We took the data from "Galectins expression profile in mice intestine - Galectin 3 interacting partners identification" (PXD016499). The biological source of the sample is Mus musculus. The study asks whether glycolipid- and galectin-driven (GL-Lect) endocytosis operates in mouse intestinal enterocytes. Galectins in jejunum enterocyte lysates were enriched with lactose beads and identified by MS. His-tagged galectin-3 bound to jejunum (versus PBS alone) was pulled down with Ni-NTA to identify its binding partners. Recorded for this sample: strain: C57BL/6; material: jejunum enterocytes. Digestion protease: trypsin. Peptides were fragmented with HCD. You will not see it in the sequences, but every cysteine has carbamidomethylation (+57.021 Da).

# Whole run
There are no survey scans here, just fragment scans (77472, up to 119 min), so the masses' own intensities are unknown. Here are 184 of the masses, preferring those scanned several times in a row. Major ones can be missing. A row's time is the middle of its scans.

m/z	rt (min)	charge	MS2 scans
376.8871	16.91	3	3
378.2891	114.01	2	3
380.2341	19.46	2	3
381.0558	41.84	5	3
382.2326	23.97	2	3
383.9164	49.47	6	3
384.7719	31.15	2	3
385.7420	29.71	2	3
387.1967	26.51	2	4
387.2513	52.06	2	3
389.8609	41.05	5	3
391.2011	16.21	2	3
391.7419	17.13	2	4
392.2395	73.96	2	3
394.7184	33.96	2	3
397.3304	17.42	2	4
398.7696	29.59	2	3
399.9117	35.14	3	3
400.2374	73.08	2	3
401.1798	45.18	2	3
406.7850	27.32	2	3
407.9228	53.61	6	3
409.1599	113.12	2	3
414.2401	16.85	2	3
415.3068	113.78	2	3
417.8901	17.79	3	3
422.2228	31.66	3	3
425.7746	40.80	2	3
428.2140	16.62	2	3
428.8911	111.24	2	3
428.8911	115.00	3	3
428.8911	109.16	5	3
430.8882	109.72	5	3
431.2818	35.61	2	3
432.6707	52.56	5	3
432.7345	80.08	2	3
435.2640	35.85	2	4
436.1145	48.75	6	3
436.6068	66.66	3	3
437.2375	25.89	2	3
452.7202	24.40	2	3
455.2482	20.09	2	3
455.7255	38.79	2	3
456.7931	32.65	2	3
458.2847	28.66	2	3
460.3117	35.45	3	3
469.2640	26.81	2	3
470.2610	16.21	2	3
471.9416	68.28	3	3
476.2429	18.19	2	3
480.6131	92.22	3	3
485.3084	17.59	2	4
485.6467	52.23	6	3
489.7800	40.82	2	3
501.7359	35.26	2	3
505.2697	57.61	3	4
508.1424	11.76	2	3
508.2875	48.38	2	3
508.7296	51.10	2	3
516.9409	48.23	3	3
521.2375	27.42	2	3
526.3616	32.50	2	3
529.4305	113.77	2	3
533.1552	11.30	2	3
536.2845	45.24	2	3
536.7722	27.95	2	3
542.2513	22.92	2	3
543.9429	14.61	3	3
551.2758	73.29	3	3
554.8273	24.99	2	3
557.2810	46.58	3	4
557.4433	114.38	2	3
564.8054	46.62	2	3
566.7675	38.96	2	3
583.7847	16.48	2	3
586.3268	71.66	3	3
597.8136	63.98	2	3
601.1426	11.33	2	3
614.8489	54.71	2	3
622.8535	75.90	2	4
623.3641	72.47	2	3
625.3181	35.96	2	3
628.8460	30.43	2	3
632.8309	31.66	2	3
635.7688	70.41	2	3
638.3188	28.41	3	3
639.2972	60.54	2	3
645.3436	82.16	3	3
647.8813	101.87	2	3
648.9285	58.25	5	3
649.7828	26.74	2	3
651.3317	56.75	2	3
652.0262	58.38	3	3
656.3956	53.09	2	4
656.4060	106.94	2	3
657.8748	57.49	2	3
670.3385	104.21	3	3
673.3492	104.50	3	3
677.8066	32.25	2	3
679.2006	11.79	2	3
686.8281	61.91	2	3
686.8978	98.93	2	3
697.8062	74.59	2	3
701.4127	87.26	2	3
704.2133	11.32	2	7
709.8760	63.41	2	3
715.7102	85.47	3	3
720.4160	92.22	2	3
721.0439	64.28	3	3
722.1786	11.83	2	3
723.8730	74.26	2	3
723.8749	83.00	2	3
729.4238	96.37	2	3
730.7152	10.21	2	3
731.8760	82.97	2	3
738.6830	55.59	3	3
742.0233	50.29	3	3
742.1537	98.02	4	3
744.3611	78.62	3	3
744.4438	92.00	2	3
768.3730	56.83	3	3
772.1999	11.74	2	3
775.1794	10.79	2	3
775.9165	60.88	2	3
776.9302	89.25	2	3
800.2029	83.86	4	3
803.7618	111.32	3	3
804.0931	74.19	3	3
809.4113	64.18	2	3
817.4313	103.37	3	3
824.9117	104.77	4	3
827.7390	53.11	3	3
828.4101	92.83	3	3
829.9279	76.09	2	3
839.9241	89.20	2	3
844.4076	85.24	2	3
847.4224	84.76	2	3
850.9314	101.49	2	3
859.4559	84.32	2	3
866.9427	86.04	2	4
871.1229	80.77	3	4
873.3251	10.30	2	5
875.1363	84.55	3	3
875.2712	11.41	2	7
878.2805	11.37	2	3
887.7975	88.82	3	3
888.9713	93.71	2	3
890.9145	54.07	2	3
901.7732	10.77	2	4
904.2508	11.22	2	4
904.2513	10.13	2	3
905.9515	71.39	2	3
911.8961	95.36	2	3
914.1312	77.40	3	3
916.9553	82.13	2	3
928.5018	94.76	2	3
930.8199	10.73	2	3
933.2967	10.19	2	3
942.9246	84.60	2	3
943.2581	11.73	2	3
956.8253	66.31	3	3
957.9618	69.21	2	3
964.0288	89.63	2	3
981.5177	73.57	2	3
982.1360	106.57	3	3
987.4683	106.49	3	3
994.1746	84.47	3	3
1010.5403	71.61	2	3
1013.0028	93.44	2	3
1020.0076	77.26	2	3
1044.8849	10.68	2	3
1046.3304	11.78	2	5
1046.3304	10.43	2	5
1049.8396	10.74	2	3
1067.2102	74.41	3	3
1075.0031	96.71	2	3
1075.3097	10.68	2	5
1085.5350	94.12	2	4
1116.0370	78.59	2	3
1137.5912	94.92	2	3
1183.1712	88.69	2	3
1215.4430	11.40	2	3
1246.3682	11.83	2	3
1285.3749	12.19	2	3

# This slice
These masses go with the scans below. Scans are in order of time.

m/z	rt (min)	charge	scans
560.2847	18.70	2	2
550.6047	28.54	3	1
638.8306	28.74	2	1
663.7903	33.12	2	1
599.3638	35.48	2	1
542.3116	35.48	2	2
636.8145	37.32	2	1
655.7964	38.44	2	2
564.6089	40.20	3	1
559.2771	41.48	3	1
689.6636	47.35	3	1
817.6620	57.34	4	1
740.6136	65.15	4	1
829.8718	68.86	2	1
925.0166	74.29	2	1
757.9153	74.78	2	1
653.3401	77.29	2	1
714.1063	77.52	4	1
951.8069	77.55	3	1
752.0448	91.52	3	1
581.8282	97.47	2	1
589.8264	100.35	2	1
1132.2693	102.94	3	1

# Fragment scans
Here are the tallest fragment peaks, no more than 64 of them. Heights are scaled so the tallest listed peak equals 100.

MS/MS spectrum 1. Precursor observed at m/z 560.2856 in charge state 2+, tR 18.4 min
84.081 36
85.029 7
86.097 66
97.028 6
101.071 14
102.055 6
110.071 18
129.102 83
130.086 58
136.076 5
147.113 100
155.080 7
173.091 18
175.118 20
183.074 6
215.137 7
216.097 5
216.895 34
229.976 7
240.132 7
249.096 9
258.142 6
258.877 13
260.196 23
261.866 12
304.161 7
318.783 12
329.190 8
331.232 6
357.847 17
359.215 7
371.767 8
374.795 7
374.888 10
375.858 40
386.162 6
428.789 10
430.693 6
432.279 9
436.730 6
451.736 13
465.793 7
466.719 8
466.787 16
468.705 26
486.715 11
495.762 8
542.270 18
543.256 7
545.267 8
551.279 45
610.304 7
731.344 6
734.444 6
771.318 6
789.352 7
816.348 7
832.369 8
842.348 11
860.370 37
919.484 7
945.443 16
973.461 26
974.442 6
Best hit: EASDRETAIK, 99%
Annotation: 147.113 y1 | 129.102 y1-H2O | 86.097 Imm-L/I | 130.086 y1-NH3 | 551.279 precursor-H2O(2+) | 860.370 b8 | 84.081 Imm-K-NH3 | 973.461 b9 | 260.196 y2 | 173.091 a2 | 451.736 y8-NH3(2+) | 432.279 y4 | 495.762 y9(2+) | 359.215 y6(2+) | 919.484 y8 | 386.162 b7-H2O(2+) | 771.318 b7-H2O | 430.693 b8(2+) | 183.074 b2-H2O | 102.055 a1 | 331.232 y3

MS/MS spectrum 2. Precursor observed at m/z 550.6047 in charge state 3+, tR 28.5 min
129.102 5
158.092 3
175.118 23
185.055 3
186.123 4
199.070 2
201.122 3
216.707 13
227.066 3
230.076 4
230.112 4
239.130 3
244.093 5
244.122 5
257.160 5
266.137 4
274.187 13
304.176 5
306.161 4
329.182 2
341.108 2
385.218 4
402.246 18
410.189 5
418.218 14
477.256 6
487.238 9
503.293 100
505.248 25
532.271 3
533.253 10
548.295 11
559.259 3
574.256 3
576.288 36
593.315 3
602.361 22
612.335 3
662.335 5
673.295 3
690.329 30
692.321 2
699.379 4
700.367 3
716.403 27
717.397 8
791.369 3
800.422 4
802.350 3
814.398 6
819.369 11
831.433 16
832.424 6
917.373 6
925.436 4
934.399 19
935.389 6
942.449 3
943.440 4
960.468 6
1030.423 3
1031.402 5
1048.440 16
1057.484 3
Best hit: RFNSANEDNVTQVR, 99%
Annotation: 503.293 y4 | 576.288 b5 | 690.329 b6 | 716.403 y6 | 505.248 b4 | 175.118 y1 | 602.361 y5 | 934.399 b8 | 402.246 y3 | 831.433 y7 | 1048.440 b9 | 418.218 b3 | 274.187 y2 | 548.295 a5 | 819.369 b7 | 487.238 b4-H2O | 917.373 b8-NH3 | 814.398 y7-NH3 | 960.468 y8 | 477.256 a4 | 1031.402 b9-NH3 | 662.335 a6 | 410.189 b7(2+) | 244.093 internal NE | 257.160 y2-NH3 | 244.122 b4-H2O(2+) | 304.176 b2 | 699.379 y6-NH3 | 230.112 internal TQ | 230.076 internal DN | 943.440 y8-NH3 | 385.218 y3-NH3 | 1030.423 b9-H2O | 802.350 b7-NH3 | 158.092 y1-NH3 | 574.256 b10(2+) | 559.259 b5-NH3 | 201.122 internal VT | 1057.484 y9-NH3 | 942.449 y8-H2O | 673.295 b6-NH3 | 329.182 internal VTQ

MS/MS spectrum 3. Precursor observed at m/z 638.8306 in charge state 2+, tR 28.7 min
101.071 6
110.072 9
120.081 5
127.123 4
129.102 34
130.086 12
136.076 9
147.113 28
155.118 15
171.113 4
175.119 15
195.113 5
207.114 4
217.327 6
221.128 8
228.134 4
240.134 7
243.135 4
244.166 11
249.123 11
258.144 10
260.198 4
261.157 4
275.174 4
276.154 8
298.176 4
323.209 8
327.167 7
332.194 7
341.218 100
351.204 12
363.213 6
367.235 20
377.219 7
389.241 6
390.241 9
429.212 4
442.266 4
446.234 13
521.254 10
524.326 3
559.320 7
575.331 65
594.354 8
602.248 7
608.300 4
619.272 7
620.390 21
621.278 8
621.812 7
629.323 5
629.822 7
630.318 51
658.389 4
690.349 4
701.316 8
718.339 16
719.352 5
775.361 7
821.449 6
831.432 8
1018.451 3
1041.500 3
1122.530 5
Best hit: (+26.02)-KGDEYVINGQK, 90%
Annotation: 630.318 precursor-NH3(2+) | 129.102 y1-H2O | 147.113 y1 | 718.339 b6 | 155.118 b1 | 446.234 y4 | 130.086 y1-NH3 | 258.144 y2-NH3 | 136.076 Imm-Y | 831.432 b7 | 701.316 b6-NH3 | 619.272 b5 | 629.822 precursor-H2O(2+) | 332.194 y3 | 559.320 y5 | 327.167 b3 | 602.248 b5-NH3 | 821.449 y7 | 101.071 Imm-Q | 1122.530 y10 | 195.113 b2-NH3 | 429.212 y4-NH3 | 275.174 y2 | 658.389 y6 | 690.349 a6 | 127.123 a1

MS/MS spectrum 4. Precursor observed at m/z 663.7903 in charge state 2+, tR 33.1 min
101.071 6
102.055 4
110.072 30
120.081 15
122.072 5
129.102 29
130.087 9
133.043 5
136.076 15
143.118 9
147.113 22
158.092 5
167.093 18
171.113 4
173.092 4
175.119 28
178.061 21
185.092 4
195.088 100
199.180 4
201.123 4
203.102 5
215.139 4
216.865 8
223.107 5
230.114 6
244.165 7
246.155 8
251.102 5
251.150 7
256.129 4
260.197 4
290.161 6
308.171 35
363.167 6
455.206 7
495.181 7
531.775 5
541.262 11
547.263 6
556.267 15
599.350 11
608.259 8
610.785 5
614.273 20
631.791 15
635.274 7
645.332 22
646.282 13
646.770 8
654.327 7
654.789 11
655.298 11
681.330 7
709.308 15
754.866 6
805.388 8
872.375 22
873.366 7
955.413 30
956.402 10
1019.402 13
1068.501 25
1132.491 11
Best hit: GHLM(+15.99)YTLCCR, 99%
Annotation: 195.088 b2 | 308.171 b3 | 955.413 y7-CH4SO | 110.072 Imm-H | 175.119 y1 | 1068.501 y8-CH4SO | 872.375 y6 | 167.093 a2 | 709.308 y5 | 136.076 Imm-Y | 631.791 precursor-CH4SO(2+) | 1019.402 y7 | 1132.491 y8 | 654.789 precursor-H2O(2+) | 608.259 y4 | 635.274 y9(2+) | 455.206 b4 | 251.150 internal HL | 495.181 y3 | 290.161 b3-H2O | 133.043 Imm-C(cam) | 158.092 y1-NH3 | 215.139 internal TL

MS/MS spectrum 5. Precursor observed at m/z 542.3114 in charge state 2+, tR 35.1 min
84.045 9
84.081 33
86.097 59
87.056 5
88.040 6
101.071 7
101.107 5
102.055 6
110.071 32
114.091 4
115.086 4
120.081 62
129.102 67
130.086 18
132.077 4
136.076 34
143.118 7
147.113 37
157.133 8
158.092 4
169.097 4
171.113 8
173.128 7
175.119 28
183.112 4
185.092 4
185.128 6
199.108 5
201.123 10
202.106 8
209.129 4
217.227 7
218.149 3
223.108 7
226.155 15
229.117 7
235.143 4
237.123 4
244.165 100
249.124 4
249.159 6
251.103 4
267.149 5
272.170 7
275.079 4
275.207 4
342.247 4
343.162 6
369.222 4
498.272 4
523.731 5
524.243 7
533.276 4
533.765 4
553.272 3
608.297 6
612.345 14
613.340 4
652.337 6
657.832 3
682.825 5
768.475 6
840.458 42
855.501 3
Best hit: IDNLLRDPK, 98%
Annotation: 244.165 y2 | 129.102 y1-H2O | 86.097 Imm-L/I | 840.458 b7 | 147.113 y1 | 84.081 Imm-K-NH3 | 130.086 y1-NH3 | 226.155 y2-H2O | 201.123 a2 | 229.117 b2 | 343.162 b3 | 88.040 Imm-D | 87.056 Imm-N | 101.107 Imm-K | 498.272 y4-NH3 | 855.501 y7

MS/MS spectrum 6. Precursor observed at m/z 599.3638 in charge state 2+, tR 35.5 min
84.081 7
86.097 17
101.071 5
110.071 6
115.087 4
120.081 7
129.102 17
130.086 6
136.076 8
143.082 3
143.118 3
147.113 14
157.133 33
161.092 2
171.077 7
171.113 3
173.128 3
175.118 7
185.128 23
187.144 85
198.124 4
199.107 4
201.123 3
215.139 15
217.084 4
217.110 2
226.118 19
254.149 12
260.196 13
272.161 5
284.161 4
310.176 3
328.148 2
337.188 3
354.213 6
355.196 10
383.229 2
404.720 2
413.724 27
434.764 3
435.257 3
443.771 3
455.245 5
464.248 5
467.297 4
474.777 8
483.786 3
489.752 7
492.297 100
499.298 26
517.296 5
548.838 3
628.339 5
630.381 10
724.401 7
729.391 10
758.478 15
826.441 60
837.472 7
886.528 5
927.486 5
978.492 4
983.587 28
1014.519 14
Best hit: TLPQKIQELK, 99%
Annotation: 492.297 y8(2+) | 187.144 a2 | 983.587 y8 | 226.118 internal PQ | 86.097 Imm-L/I | 129.102 y1-H2O | 215.139 b2 | 758.478 y6 | 147.113 y1 | 260.196 y2 | 630.381 y5 | 724.401 internal PQKIQE | 84.081 Imm-K-NH3 | 130.086 y1-NH3 | 354.213 internal PQK | 101.071 Imm-Q | 886.528 y7 | 517.296 y4 | 198.124 internal PQ-CO | 467.297 internal LPQK | 483.786 y8-NH3(2+) | 548.838 y9(2+) | 443.771 y7(2+) | 435.257 y7-NH3(2+) | 434.764 y7-H2O(2+)

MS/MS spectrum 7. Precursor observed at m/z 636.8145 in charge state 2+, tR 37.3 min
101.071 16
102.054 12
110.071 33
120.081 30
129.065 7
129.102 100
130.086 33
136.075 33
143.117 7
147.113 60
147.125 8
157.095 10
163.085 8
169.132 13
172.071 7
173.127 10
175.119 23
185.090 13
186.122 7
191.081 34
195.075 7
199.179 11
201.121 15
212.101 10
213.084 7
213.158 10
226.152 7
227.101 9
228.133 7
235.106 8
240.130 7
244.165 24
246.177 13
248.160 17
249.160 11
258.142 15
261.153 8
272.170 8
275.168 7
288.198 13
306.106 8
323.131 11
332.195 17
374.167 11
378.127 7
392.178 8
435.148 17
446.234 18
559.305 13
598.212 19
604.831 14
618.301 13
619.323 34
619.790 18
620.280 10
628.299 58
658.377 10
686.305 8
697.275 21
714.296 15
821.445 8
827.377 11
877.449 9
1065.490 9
Relative to scan 3, this peptide measures about 4.03 Da lighter. Shared peaks include that scan's y1, y2, y3, y4, y6 and y7. Moved by the same mass: scan 3's b3 to 323.131, b6 to 714.296.
Best hit: KGDEYVINGQK and a sodium ion in place of a proton (+21.982 Da), position not fixed by the fragments, 90%
Annotation: 129.102 y1-H2O | 147.113 y1 | 628.299 precursor-NH3(2+) | 130.086 y1-NH3 | 136.075 Imm-Y | 697.275 b6-NH3 | 598.212 b5-NH3 | 446.234 y4 | 332.195 y3 | 435.148 b4-NH3 | 101.071 Imm-Q | 258.142 y2-NH3 | 714.296 b6 | 559.305 y5 | 102.054 Imm-E | 374.167 internal EYV-H2O | 323.131 b3 | 827.377 b7 | 658.377 y6 | 686.305 a6 | 821.445 y7 | 392.178 internal EYV | 306.106 b3-NH3 | 275.168 y2 | 186.122 b2

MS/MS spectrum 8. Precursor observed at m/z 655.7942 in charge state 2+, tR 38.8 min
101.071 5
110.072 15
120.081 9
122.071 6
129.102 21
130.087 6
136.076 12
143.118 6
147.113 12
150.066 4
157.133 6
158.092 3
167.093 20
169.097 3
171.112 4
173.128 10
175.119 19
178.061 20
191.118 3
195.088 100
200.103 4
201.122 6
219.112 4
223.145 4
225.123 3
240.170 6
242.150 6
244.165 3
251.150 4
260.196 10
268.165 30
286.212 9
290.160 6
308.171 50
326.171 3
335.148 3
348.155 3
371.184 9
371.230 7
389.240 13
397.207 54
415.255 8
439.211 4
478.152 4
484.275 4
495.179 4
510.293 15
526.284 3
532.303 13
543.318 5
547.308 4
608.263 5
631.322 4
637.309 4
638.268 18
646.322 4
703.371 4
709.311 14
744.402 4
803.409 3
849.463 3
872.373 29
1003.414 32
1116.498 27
Against scan 4, the neutral mass is about 15.99 Da lighter. Shared peaks include scan 4's b2, b3, y1, y3, y4, y5 and y6. Shifted by that mass: scan 4's b4 to 439.211, y7 to 1003.414, y8 to 1116.498.
Best hit: GHLMYTLCCR, 99%
Annotation: 195.088 b2 | 308.171 b3 | 1003.414 y7 | 872.373 y6 | 1116.498 y8 | 167.093 a2 | 175.119 y1 | 110.072 Imm-H | 709.311 y5 | 136.076 Imm-Y | 290.160 b3-H2O | 608.263 y4 | 251.150 internal HL | 439.211 b4 | 478.152 y3-NH3 | 495.179 y3 | 158.092 y1-NH3 | 335.148 y2

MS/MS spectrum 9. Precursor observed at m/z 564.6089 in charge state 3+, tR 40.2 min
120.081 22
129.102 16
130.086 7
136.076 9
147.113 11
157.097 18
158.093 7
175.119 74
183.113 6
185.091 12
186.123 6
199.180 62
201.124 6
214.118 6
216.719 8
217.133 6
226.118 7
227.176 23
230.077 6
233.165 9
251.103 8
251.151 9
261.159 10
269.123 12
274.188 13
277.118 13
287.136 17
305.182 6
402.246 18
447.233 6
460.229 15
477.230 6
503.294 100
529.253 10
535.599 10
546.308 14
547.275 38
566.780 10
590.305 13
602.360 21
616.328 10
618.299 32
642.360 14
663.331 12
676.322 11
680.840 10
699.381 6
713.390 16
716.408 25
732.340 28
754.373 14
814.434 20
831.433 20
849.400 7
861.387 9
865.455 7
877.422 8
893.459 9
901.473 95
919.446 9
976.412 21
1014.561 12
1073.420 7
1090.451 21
Against scan 2, the neutral mass is about 42.01 Da heavier. Shared peaks include that scan's y1, y2, y3, y4, y5, y6 and y7. Moved by the same mass: that scan's b3 to 460.229, b5 to 618.299, b6 to 732.340, b7 to 861.387, b8 to 976.412.
Best hit: (+42.01)-RFNSANEDNVTQVR, 80%
Annotation: 503.294 y4 | 175.119 y1 | 618.299 b5 | 732.340 b6 | 716.408 y6 | 120.081 Imm-F | 602.360 y5 | 1090.451 b9 | 976.412 b8 | 831.433 y7 | 402.246 y3 | 460.229 b3 | 590.305 a5 | 274.188 y2 | 529.253 b4-H2O | 861.387 b7 | 158.093 y1-NH3 | 1073.420 b9-NH3 | 230.077 internal DN | 186.123 internal NV-CO | 214.118 internal NV | 699.381 y6-NH3 | 183.113 internal VT-H2O | 201.124 internal VT

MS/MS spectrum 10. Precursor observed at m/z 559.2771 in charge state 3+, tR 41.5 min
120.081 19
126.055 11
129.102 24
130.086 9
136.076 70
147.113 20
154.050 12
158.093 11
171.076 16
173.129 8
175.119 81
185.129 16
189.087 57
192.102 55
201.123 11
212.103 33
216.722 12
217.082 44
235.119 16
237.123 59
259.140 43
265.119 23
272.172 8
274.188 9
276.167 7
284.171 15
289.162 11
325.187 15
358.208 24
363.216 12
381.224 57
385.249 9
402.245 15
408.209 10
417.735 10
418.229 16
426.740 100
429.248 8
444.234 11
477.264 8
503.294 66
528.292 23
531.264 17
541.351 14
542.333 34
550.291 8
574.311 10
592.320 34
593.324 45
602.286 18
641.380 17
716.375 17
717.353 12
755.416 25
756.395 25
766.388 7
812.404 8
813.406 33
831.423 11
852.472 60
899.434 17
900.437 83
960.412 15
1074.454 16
Against scan 2, the neutral mass is about 26.02 Da heavier. Shared peaks include scan 2's y1, y2, y3, y4 and y7. Moved by the same mass: scan 2's b3 to 444.234, b4 to 531.264, b8 to 960.412, b9 to 1074.454.
Best hit: (+26.02)-RFNSANEDNVTQVR, 70%
Annotation: 175.119 y1 | 503.294 y4 | 813.406 y7-H2O | 120.081 Imm-F | 531.264 b4 | 1074.454 b9 | 960.412 b8 | 402.245 y3 | 831.423 y7 | 158.093 y1-NH3 | 444.234 b3 | 274.188 y2

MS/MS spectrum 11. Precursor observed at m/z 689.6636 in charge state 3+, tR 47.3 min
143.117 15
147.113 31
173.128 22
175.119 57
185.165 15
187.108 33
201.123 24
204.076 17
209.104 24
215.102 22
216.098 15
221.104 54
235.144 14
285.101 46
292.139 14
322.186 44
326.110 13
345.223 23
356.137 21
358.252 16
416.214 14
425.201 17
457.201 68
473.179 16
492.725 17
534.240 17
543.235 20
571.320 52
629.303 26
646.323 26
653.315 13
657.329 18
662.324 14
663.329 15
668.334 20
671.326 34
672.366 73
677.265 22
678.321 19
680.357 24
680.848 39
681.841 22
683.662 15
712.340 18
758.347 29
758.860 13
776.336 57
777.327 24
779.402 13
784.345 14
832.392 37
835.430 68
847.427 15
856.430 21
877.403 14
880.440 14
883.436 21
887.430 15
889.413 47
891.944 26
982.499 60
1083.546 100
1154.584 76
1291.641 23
Best hit: M(+15.99)HATGYVHATFYTPEGLR, 99%
Annotation: 1083.546 y9 | 1154.584 y10 | 672.366 y6 | 835.430 y7 | 457.201 b8(2+) | 982.499 y8 | 776.336 b7 | 175.119 y1 | 221.104 b2-CH4SO | 571.320 y5 | 285.101 b2 | 646.323 y11(2+) | 891.944 y16(2+) | 209.104 internal HA | 1291.641 y11 | 345.223 y3 | 677.265 b6 | 883.436 y16-NH3(2+) | 356.137 b3 | 856.430 y15(2+) | 668.334 precursor-CH4SO(3+) | 712.340 b7-CH4SO | 534.240 b10-H2O(2+) | 492.725 b9(2+) | 847.427 y15-H2O(2+) | 683.662 precursor-H2O(3+) | 292.139 b3-CH4SO

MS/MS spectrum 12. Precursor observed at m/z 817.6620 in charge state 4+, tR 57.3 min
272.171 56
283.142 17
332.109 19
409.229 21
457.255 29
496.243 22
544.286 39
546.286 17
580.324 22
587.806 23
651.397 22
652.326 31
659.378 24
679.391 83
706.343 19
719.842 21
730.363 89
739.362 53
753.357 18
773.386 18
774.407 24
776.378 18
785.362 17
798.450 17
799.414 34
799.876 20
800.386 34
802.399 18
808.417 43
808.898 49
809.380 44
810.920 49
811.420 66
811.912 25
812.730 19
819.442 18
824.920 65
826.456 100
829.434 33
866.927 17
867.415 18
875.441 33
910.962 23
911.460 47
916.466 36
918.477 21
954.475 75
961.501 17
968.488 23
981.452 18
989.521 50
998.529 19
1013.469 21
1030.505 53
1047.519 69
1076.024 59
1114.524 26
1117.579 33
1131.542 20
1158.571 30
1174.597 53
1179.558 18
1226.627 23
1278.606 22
Best hit: unidentified

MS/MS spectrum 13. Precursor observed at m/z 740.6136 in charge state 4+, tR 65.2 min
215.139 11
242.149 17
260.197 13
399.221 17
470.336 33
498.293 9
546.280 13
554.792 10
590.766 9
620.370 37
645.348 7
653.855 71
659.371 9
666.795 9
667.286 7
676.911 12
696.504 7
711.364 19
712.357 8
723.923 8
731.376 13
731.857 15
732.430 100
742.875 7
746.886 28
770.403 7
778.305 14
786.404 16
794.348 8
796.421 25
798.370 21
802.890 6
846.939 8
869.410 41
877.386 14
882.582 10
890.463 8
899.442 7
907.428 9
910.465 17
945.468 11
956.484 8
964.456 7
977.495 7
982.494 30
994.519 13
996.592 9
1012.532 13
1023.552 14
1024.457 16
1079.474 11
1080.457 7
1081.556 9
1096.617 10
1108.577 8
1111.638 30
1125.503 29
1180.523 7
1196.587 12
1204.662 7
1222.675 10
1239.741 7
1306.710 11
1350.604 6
Best hit: IAQNDHDLGDTSTVADPSVINHLFSHR, 99%
Annotation: 653.855 y11(2+) | 746.886 y13(2+) | 796.421 y6 | 711.364 y12(2+) | 910.465 y7 | 1023.552 y8 | 546.280 y4 | 1079.474 b10 | 1306.710 y11 | 659.371 y5 | 590.766 b11(2+) | 907.428 b8 | 890.463 y16(2+) | 794.348 b7 | 846.939 y15(2+) | 645.348 y11-NH3(2+) | 964.456 b9 | 1180.523 b11 | 1350.604 b13-H2O

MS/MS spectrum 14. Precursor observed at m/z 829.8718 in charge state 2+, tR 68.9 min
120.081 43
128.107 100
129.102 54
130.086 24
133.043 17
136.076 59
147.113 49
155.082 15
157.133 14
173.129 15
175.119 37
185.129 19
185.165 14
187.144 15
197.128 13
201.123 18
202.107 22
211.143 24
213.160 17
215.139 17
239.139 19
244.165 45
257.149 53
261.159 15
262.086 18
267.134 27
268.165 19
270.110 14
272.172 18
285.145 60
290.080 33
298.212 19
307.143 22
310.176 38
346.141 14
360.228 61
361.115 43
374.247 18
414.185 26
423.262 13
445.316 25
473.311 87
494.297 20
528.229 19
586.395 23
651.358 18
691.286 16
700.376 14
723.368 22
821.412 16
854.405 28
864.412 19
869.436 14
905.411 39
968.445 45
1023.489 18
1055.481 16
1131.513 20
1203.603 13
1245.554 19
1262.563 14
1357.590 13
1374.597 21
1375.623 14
Best hit: (+42.01)-LEENYNMNDALYK, 85%
Annotation: 128.107 a1 | 285.145 b2 | 136.076 Imm-Y | 129.102 y1-H2O | 257.149 a2 | 147.113 y1 | 968.445 y8 | 361.115 internal MND | 310.176 y2 | 854.405 y7 | 267.134 b2-H2O | 414.185 b3 | 130.086 y1-NH3 | 723.368 y6 | 1374.597 y11 | 1131.513 y9 | 494.297 y4 | 1245.554 y10 | 528.229 b4 | 691.286 b5 | 423.262 y3

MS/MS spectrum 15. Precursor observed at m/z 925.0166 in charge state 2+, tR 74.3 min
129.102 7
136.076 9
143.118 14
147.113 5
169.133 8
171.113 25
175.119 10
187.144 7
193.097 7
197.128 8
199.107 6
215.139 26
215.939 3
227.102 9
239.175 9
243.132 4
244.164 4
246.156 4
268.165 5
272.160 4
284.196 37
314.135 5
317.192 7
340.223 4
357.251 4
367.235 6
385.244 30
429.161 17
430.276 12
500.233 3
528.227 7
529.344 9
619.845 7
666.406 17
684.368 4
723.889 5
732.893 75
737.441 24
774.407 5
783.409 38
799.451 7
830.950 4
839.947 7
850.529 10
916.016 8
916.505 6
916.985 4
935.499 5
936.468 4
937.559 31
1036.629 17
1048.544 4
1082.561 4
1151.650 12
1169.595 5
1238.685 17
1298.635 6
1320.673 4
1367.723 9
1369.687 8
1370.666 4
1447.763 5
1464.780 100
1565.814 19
Best hit: GLLTPESDVSIAHVLAAR, 99%
Annotation: 1464.780 y14 | 732.893 y14(2+) | 783.409 y15(2+) | 284.196 b3 | 937.559 y9 | 385.244 b4 | 215.139 internal LT | 171.113 b2 | 737.441 y7 | 1565.814 y15 | 1238.685 y12 | 429.161 internal PESD | 666.406 y6 | 1036.629 y10 | 143.118 a2 | 430.276 y4 | 1151.650 y11 | 850.529 y8 | 175.119 y1 | 1367.723 y13 | 227.102 internal PE | 529.344 y5 | 197.128 internal LT-H2O | 528.227 internal PESDV | 619.845 y12(2+) | 187.144 internal LT-CO | 317.192 y3 | 199.107 internal TP | 916.505 precursor-NH3(2+) | 367.235 b4-H2O | 774.407 y15-H2O(2+) | 1447.763 y14-NH3 | 723.889 y14-H2O(2+) | 314.135 internal PES | 830.950 y16-H2O(2+) | 272.160 internal SIA | 246.156 y2 | 357.251 a4 | 1320.673 b13 | 684.368 y13(2+)

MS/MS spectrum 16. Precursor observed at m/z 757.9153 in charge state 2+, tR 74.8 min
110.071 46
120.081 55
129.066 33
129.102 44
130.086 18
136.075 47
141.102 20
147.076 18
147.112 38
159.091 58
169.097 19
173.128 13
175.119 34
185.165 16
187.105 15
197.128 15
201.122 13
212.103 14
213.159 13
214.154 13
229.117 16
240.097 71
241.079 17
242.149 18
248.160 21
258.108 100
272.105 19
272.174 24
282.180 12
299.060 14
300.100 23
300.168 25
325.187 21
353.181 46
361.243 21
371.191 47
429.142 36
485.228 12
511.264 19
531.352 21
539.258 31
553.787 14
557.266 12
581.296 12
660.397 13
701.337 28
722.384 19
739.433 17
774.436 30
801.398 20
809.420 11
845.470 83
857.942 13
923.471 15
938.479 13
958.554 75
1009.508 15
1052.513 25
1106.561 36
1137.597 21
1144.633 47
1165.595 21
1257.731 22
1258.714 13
Best hit: EQLWLANEGLITK, 99%
Annotation: 258.108 b2 | 845.470 y8 | 958.554 y9 | 240.097 b2-H2O | 159.091 Imm-W | 1144.633 y10 | 371.191 b3 | 353.181 b3-H2O | 129.102 y1-H2O | 147.112 y1 | 539.258 b4-H2O | 774.436 y7 | 300.168 internal LW | 272.174 internal LW-CO | 361.243 y3 | 531.352 y5 | 248.160 y2 | 130.086 y1-NH3 | 242.149 internal QL | 241.079 b2-NH3 | 660.397 y6 | 214.154 internal QL-CO | 557.266 b4

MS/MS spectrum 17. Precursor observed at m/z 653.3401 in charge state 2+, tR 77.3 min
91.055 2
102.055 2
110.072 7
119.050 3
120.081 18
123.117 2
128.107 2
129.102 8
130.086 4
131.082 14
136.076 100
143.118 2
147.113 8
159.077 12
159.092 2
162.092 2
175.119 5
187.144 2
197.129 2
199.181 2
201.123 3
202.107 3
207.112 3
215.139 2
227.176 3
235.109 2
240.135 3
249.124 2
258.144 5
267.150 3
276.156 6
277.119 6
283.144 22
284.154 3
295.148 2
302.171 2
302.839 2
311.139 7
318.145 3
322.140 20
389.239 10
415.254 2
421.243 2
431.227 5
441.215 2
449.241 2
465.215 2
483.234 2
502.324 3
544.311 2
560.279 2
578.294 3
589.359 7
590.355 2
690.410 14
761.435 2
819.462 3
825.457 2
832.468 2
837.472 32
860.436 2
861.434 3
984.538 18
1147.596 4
Best hit: SAYFFTSIIEK, 99%
Annotation: 136.076 Imm-Y | 837.472 y7 | 283.144 internal YF-CO | 322.140 b3 | 120.081 Imm-F | 984.538 y8 | 690.410 y6 | 131.082 a2 | 159.077 b2 | 389.239 y3 | 129.102 y1-H2O | 147.113 y1 | 311.139 internal YF | 589.359 y5 | 276.156 y2 | 258.144 y2-H2O | 1147.596 y9 | 130.086 y1-NH3 | 201.123 internal SI | 207.112 internal AY-CO | 502.324 y4 | 819.462 y7-H2O | 227.176 internal II | 415.254 internal TSII | 302.171 internal TSI | 102.055 Imm-E | 249.124 internal FT | 449.241 internal FTSI | 199.181 internal II-CO | 235.109 internal AY

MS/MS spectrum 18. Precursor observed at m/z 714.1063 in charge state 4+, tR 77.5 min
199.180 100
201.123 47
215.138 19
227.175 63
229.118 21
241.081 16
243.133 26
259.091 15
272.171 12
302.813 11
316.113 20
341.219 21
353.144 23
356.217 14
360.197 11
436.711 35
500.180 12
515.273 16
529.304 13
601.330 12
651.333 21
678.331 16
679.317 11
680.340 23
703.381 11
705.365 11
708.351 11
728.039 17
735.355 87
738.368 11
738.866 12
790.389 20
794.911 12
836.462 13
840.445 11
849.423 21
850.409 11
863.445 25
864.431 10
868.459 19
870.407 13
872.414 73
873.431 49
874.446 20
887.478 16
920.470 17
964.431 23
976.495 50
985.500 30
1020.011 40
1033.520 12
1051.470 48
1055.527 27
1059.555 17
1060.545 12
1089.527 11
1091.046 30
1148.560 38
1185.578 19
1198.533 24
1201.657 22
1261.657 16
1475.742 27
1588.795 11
Best hit: ILEEGMAASPEHIDVIYLHGYGWPR, 99%
Annotation: 199.180 a2 | 735.355 y6 | 872.414 y7 | 227.175 b2 | 976.495 y16(2+) | 201.123 internal ID-CO | 1020.011 y17(2+) | 1148.560 y9 | 436.711 y7(2+) | 1091.046 y19(2+) | 985.500 y8 | 1475.742 y12 | 1055.527 y18(2+) | 243.133 internal LE | 863.445 y14(2+) | 680.340 y17(3+) | 229.118 internal ID | 651.333 y16(3+) | 790.389 y21(3+) | 316.113 internal EEG | 215.138 internal LE-CO | 1261.657 y10 | 678.331 y5 | 515.273 y4 | 241.081 internal EE-H2O | 259.091 internal EE | 356.217 b3 | 272.171 y2 | 794.911 y13(2+) | 738.866 y12(2+) 13C | 738.368 y12(2+)

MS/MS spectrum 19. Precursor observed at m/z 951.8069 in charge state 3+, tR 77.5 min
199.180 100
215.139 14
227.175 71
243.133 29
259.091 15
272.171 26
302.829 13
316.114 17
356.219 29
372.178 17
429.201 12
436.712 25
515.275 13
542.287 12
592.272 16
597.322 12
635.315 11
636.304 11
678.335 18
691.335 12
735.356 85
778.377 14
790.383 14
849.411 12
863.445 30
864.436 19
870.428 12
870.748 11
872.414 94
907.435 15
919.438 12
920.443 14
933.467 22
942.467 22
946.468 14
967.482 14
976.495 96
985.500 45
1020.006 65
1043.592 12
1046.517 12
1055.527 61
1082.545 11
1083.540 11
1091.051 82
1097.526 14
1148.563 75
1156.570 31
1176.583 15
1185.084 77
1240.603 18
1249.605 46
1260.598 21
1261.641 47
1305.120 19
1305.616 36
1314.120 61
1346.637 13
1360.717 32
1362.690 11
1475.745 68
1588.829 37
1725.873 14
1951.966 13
Same neutral mass as scan 18, at another charge and at about the same time. The peaks in common include scan 18's y9, y10, y12, y14(2+), y16(2+), y17(2+), y18(2+) and y19(2+).
Best hit: ILEEGMAASPEHIDVIYLHGYGWPR, 99%
Annotation: 199.180 a2 | 976.495 y16(2+) | 872.414 y7 | 735.356 y6 | 1091.051 y19(2+) | 1185.084 y21(2+) | 1148.563 y9 | 227.175 b2 | 1475.745 y12 | 1020.006 y17(2+) | 1314.120 y23(2+) | 1055.527 y18(2+) | 1261.641 y10 | 1249.605 y22(2+) | 985.500 y8 | 1588.829 y13 | 1305.616 y23-NH3(2+) | 1360.717 y11 | 1156.570 y20(2+) | 863.445 y14(2+) | 243.133 internal LE | 356.219 b3 | 272.171 y2 | 436.712 y7(2+) | 1305.120 y23-H2O(2+) | 678.335 y5 | 1240.603 y22-H2O(2+) | 372.178 internal LEE | 316.114 internal EEG | 592.272 internal PEHID | 259.091 internal EE | 1725.873 y14 | 967.482 y16-H2O(2+) | 215.139 internal LE-CO | 515.275 y4 | 1951.966 y16 | 1046.517 y18-H2O(2+) | 542.287 b5 | 429.201 internal LEEG | 1082.545 y19-NH3(2+)

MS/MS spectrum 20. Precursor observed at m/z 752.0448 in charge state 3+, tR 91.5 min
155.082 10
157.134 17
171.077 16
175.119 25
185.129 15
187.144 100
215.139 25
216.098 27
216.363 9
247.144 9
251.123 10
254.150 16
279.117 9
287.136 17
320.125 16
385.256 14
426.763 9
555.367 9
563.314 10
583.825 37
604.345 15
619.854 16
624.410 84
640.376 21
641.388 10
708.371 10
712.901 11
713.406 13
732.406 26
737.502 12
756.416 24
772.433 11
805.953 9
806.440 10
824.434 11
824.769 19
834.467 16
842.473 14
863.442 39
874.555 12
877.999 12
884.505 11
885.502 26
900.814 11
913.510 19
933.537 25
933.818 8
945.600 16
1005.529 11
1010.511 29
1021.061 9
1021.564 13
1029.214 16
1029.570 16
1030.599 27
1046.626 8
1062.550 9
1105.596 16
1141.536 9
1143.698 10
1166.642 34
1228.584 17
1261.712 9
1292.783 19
Best hit: ALSTPESGVALSMFMQNTLTR, 90%
Annotation: 863.442 y7 | 1010.511 y8 | 732.406 y6 | 175.119 y1 | 157.134 a2 | 1228.584 y10 | 254.150 b3-H2O | 604.345 y5 | 185.129 b2

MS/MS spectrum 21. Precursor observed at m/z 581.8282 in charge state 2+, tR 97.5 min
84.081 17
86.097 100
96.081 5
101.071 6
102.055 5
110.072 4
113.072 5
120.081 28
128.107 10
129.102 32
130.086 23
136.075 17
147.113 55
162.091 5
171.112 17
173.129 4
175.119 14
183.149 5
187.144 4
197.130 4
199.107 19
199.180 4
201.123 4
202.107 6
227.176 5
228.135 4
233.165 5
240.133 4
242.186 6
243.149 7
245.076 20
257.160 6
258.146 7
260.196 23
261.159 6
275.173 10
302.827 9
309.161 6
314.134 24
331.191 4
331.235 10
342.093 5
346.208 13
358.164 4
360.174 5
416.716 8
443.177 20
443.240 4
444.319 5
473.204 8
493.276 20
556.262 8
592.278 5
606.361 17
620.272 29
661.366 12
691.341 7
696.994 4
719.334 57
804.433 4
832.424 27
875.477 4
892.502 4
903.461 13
Best hit: (+26.02)-PFSDFVLALK, 90%
Annotation: 86.097 Imm-L/I | 719.334 b6 | 147.113 y1 | 129.102 y1-H2O | 620.272 b5 | 120.081 Imm-F | 832.424 b7 | 260.196 y2 | 130.086 y1-NH3 | 84.081 Imm-K-NH3 | 903.461 b8 | 331.235 y3 | 473.204 b4 | 691.341 a6 | 243.149 a2 | 242.186 y2-H2O | 592.278 a5 | 444.319 y4 | 96.081 a1 | 804.433 a7

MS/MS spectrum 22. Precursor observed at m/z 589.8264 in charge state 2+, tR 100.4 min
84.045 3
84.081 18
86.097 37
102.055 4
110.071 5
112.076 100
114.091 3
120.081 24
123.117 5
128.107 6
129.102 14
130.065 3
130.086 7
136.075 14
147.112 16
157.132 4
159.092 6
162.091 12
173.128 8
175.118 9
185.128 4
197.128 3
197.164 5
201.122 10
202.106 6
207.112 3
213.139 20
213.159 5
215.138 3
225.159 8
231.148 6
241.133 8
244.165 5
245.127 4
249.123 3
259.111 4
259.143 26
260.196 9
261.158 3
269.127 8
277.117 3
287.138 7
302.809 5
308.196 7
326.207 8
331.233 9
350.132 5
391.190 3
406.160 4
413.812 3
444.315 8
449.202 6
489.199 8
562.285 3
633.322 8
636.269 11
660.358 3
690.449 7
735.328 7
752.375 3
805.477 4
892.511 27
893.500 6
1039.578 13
Relative to scan 21, the neutral mass is about 16.00 Da heavier. Recurring here: that scan's y1, y2, y3 and y4. Moved by the same mass: that scan's b4 to 489.199, b5 to 636.269, b6 to 735.328.
Best hit: (+42.01)-PFSDFVLALK, 99%
Annotation: 112.076 a1 | 86.097 Imm-L/I | 892.511 y8 | 259.143 a2 | 120.081 Imm-F | 84.081 Imm-K-NH3 | 147.112 y1 | 129.102 y1-H2O | 1039.578 y9 | 636.269 b5 | 260.196 y2 | 331.233 y3 | 444.315 y4 | 269.127 b2-H2O | 489.199 b4 | 735.328 b6 | 130.086 y1-NH3 | 690.449 y6 | 287.138 b2 | 449.202 internal SDFV | 350.132 internal FSD | 213.159 internal VL | 805.477 y7 | 185.128 internal LA | 157.132 internal LA-CO

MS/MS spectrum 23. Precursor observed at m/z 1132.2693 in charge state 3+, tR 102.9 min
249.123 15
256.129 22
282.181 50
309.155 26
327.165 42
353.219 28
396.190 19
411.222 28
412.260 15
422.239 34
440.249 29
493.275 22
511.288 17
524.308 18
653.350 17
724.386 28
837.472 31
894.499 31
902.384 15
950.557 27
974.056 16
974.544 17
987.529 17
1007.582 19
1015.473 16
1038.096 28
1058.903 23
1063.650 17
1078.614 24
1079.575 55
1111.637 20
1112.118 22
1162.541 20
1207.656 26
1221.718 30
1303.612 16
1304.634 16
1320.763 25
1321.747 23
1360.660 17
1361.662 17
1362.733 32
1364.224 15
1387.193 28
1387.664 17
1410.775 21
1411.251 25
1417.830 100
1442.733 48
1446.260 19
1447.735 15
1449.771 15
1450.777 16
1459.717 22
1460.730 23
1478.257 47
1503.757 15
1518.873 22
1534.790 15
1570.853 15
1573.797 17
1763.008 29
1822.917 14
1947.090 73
Best hit: SAPALACGNAM(+15.99)IFKPSPFTPVSALLLAEIYTK, 99%
Annotation: 1417.830 y13 | 1947.090 y18 | 1079.575 y30(3+) | 282.181 internal PAL | 1442.733 y26(2+) | 1478.257 y27(2+) | 327.165 b4 | 422.239 b5-H2O | 1362.733 y25(2+) | 837.472 y7 | 1221.718 y11 | 1763.008 y16 | 440.249 b5 | 724.386 y6 | 411.222 y3 | 1038.096 y19(2+) | 353.219 internal APAL | 950.557 y8 | 309.155 b4-H2O | 1320.763 y12 | 493.275 b6-H2O | 256.129 b3 | 1518.873 y14 | 1111.637 y20(2+) | 524.308 y4 | 653.350 y5 | 1063.650 y9 | 511.288 b6 | 974.056 y18(2+) | 1534.790 y28(2+)
Probably co-isolated: TFFILHDINSDGVLDEQELEALFTKELEK [z=3] - 249.123 b2 | 396.190 b3 | 894.499 y7 | 987.529 b8 | 1007.582 y8 | 1078.614 y9 | 1207.656 y10 | 1360.660 b12 | 1459.717 b13

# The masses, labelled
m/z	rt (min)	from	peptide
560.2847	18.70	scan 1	EASDRETAIK
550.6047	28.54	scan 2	RFNSANEDNVTQVR
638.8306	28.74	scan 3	(+26.02)-KGDEYVINGQK
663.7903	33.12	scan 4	GHLM(+15.99)YTLCCR
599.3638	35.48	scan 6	TLPQKIQELK
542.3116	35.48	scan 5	IDNLLRDPK
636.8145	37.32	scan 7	KGDEYVINGQK + a sodium ion in place of a proton (+21.982 Da) (site open)
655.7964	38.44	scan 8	GHLMYTLCCR
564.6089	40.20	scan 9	(+42.01)-RFNSANEDNVTQVR (uncertain)
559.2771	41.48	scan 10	(+26.02)-RFNSANEDNVTQVR (uncertain)
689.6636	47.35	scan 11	M(+15.99)HATGYVHATFYTPEGLR
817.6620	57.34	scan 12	unknown
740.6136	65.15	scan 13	IAQNDHDLGDTSTVADPSVINHLFSHR
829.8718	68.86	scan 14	(+42.01)-LEENYNMNDALYK
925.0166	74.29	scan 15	GLLTPESDVSIAHVLAAR
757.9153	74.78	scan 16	EQLWLANEGLITK
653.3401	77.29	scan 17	SAYFFTSIIEK
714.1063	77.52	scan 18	ILEEGMAASPEHIDVIYLHGYGWPR
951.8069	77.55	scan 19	ILEEGMAASPEHIDVIYLHGYGWPR
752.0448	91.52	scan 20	ALSTPESGVALSMFMQNTLTR
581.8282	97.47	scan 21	(+26.02)-PFSDFVLALK
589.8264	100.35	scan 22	(+42.01)-PFSDFVLALK
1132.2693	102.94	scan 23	SAPALACGNAM(+15.99)IFKPSPFTPVSALLLAEIYTK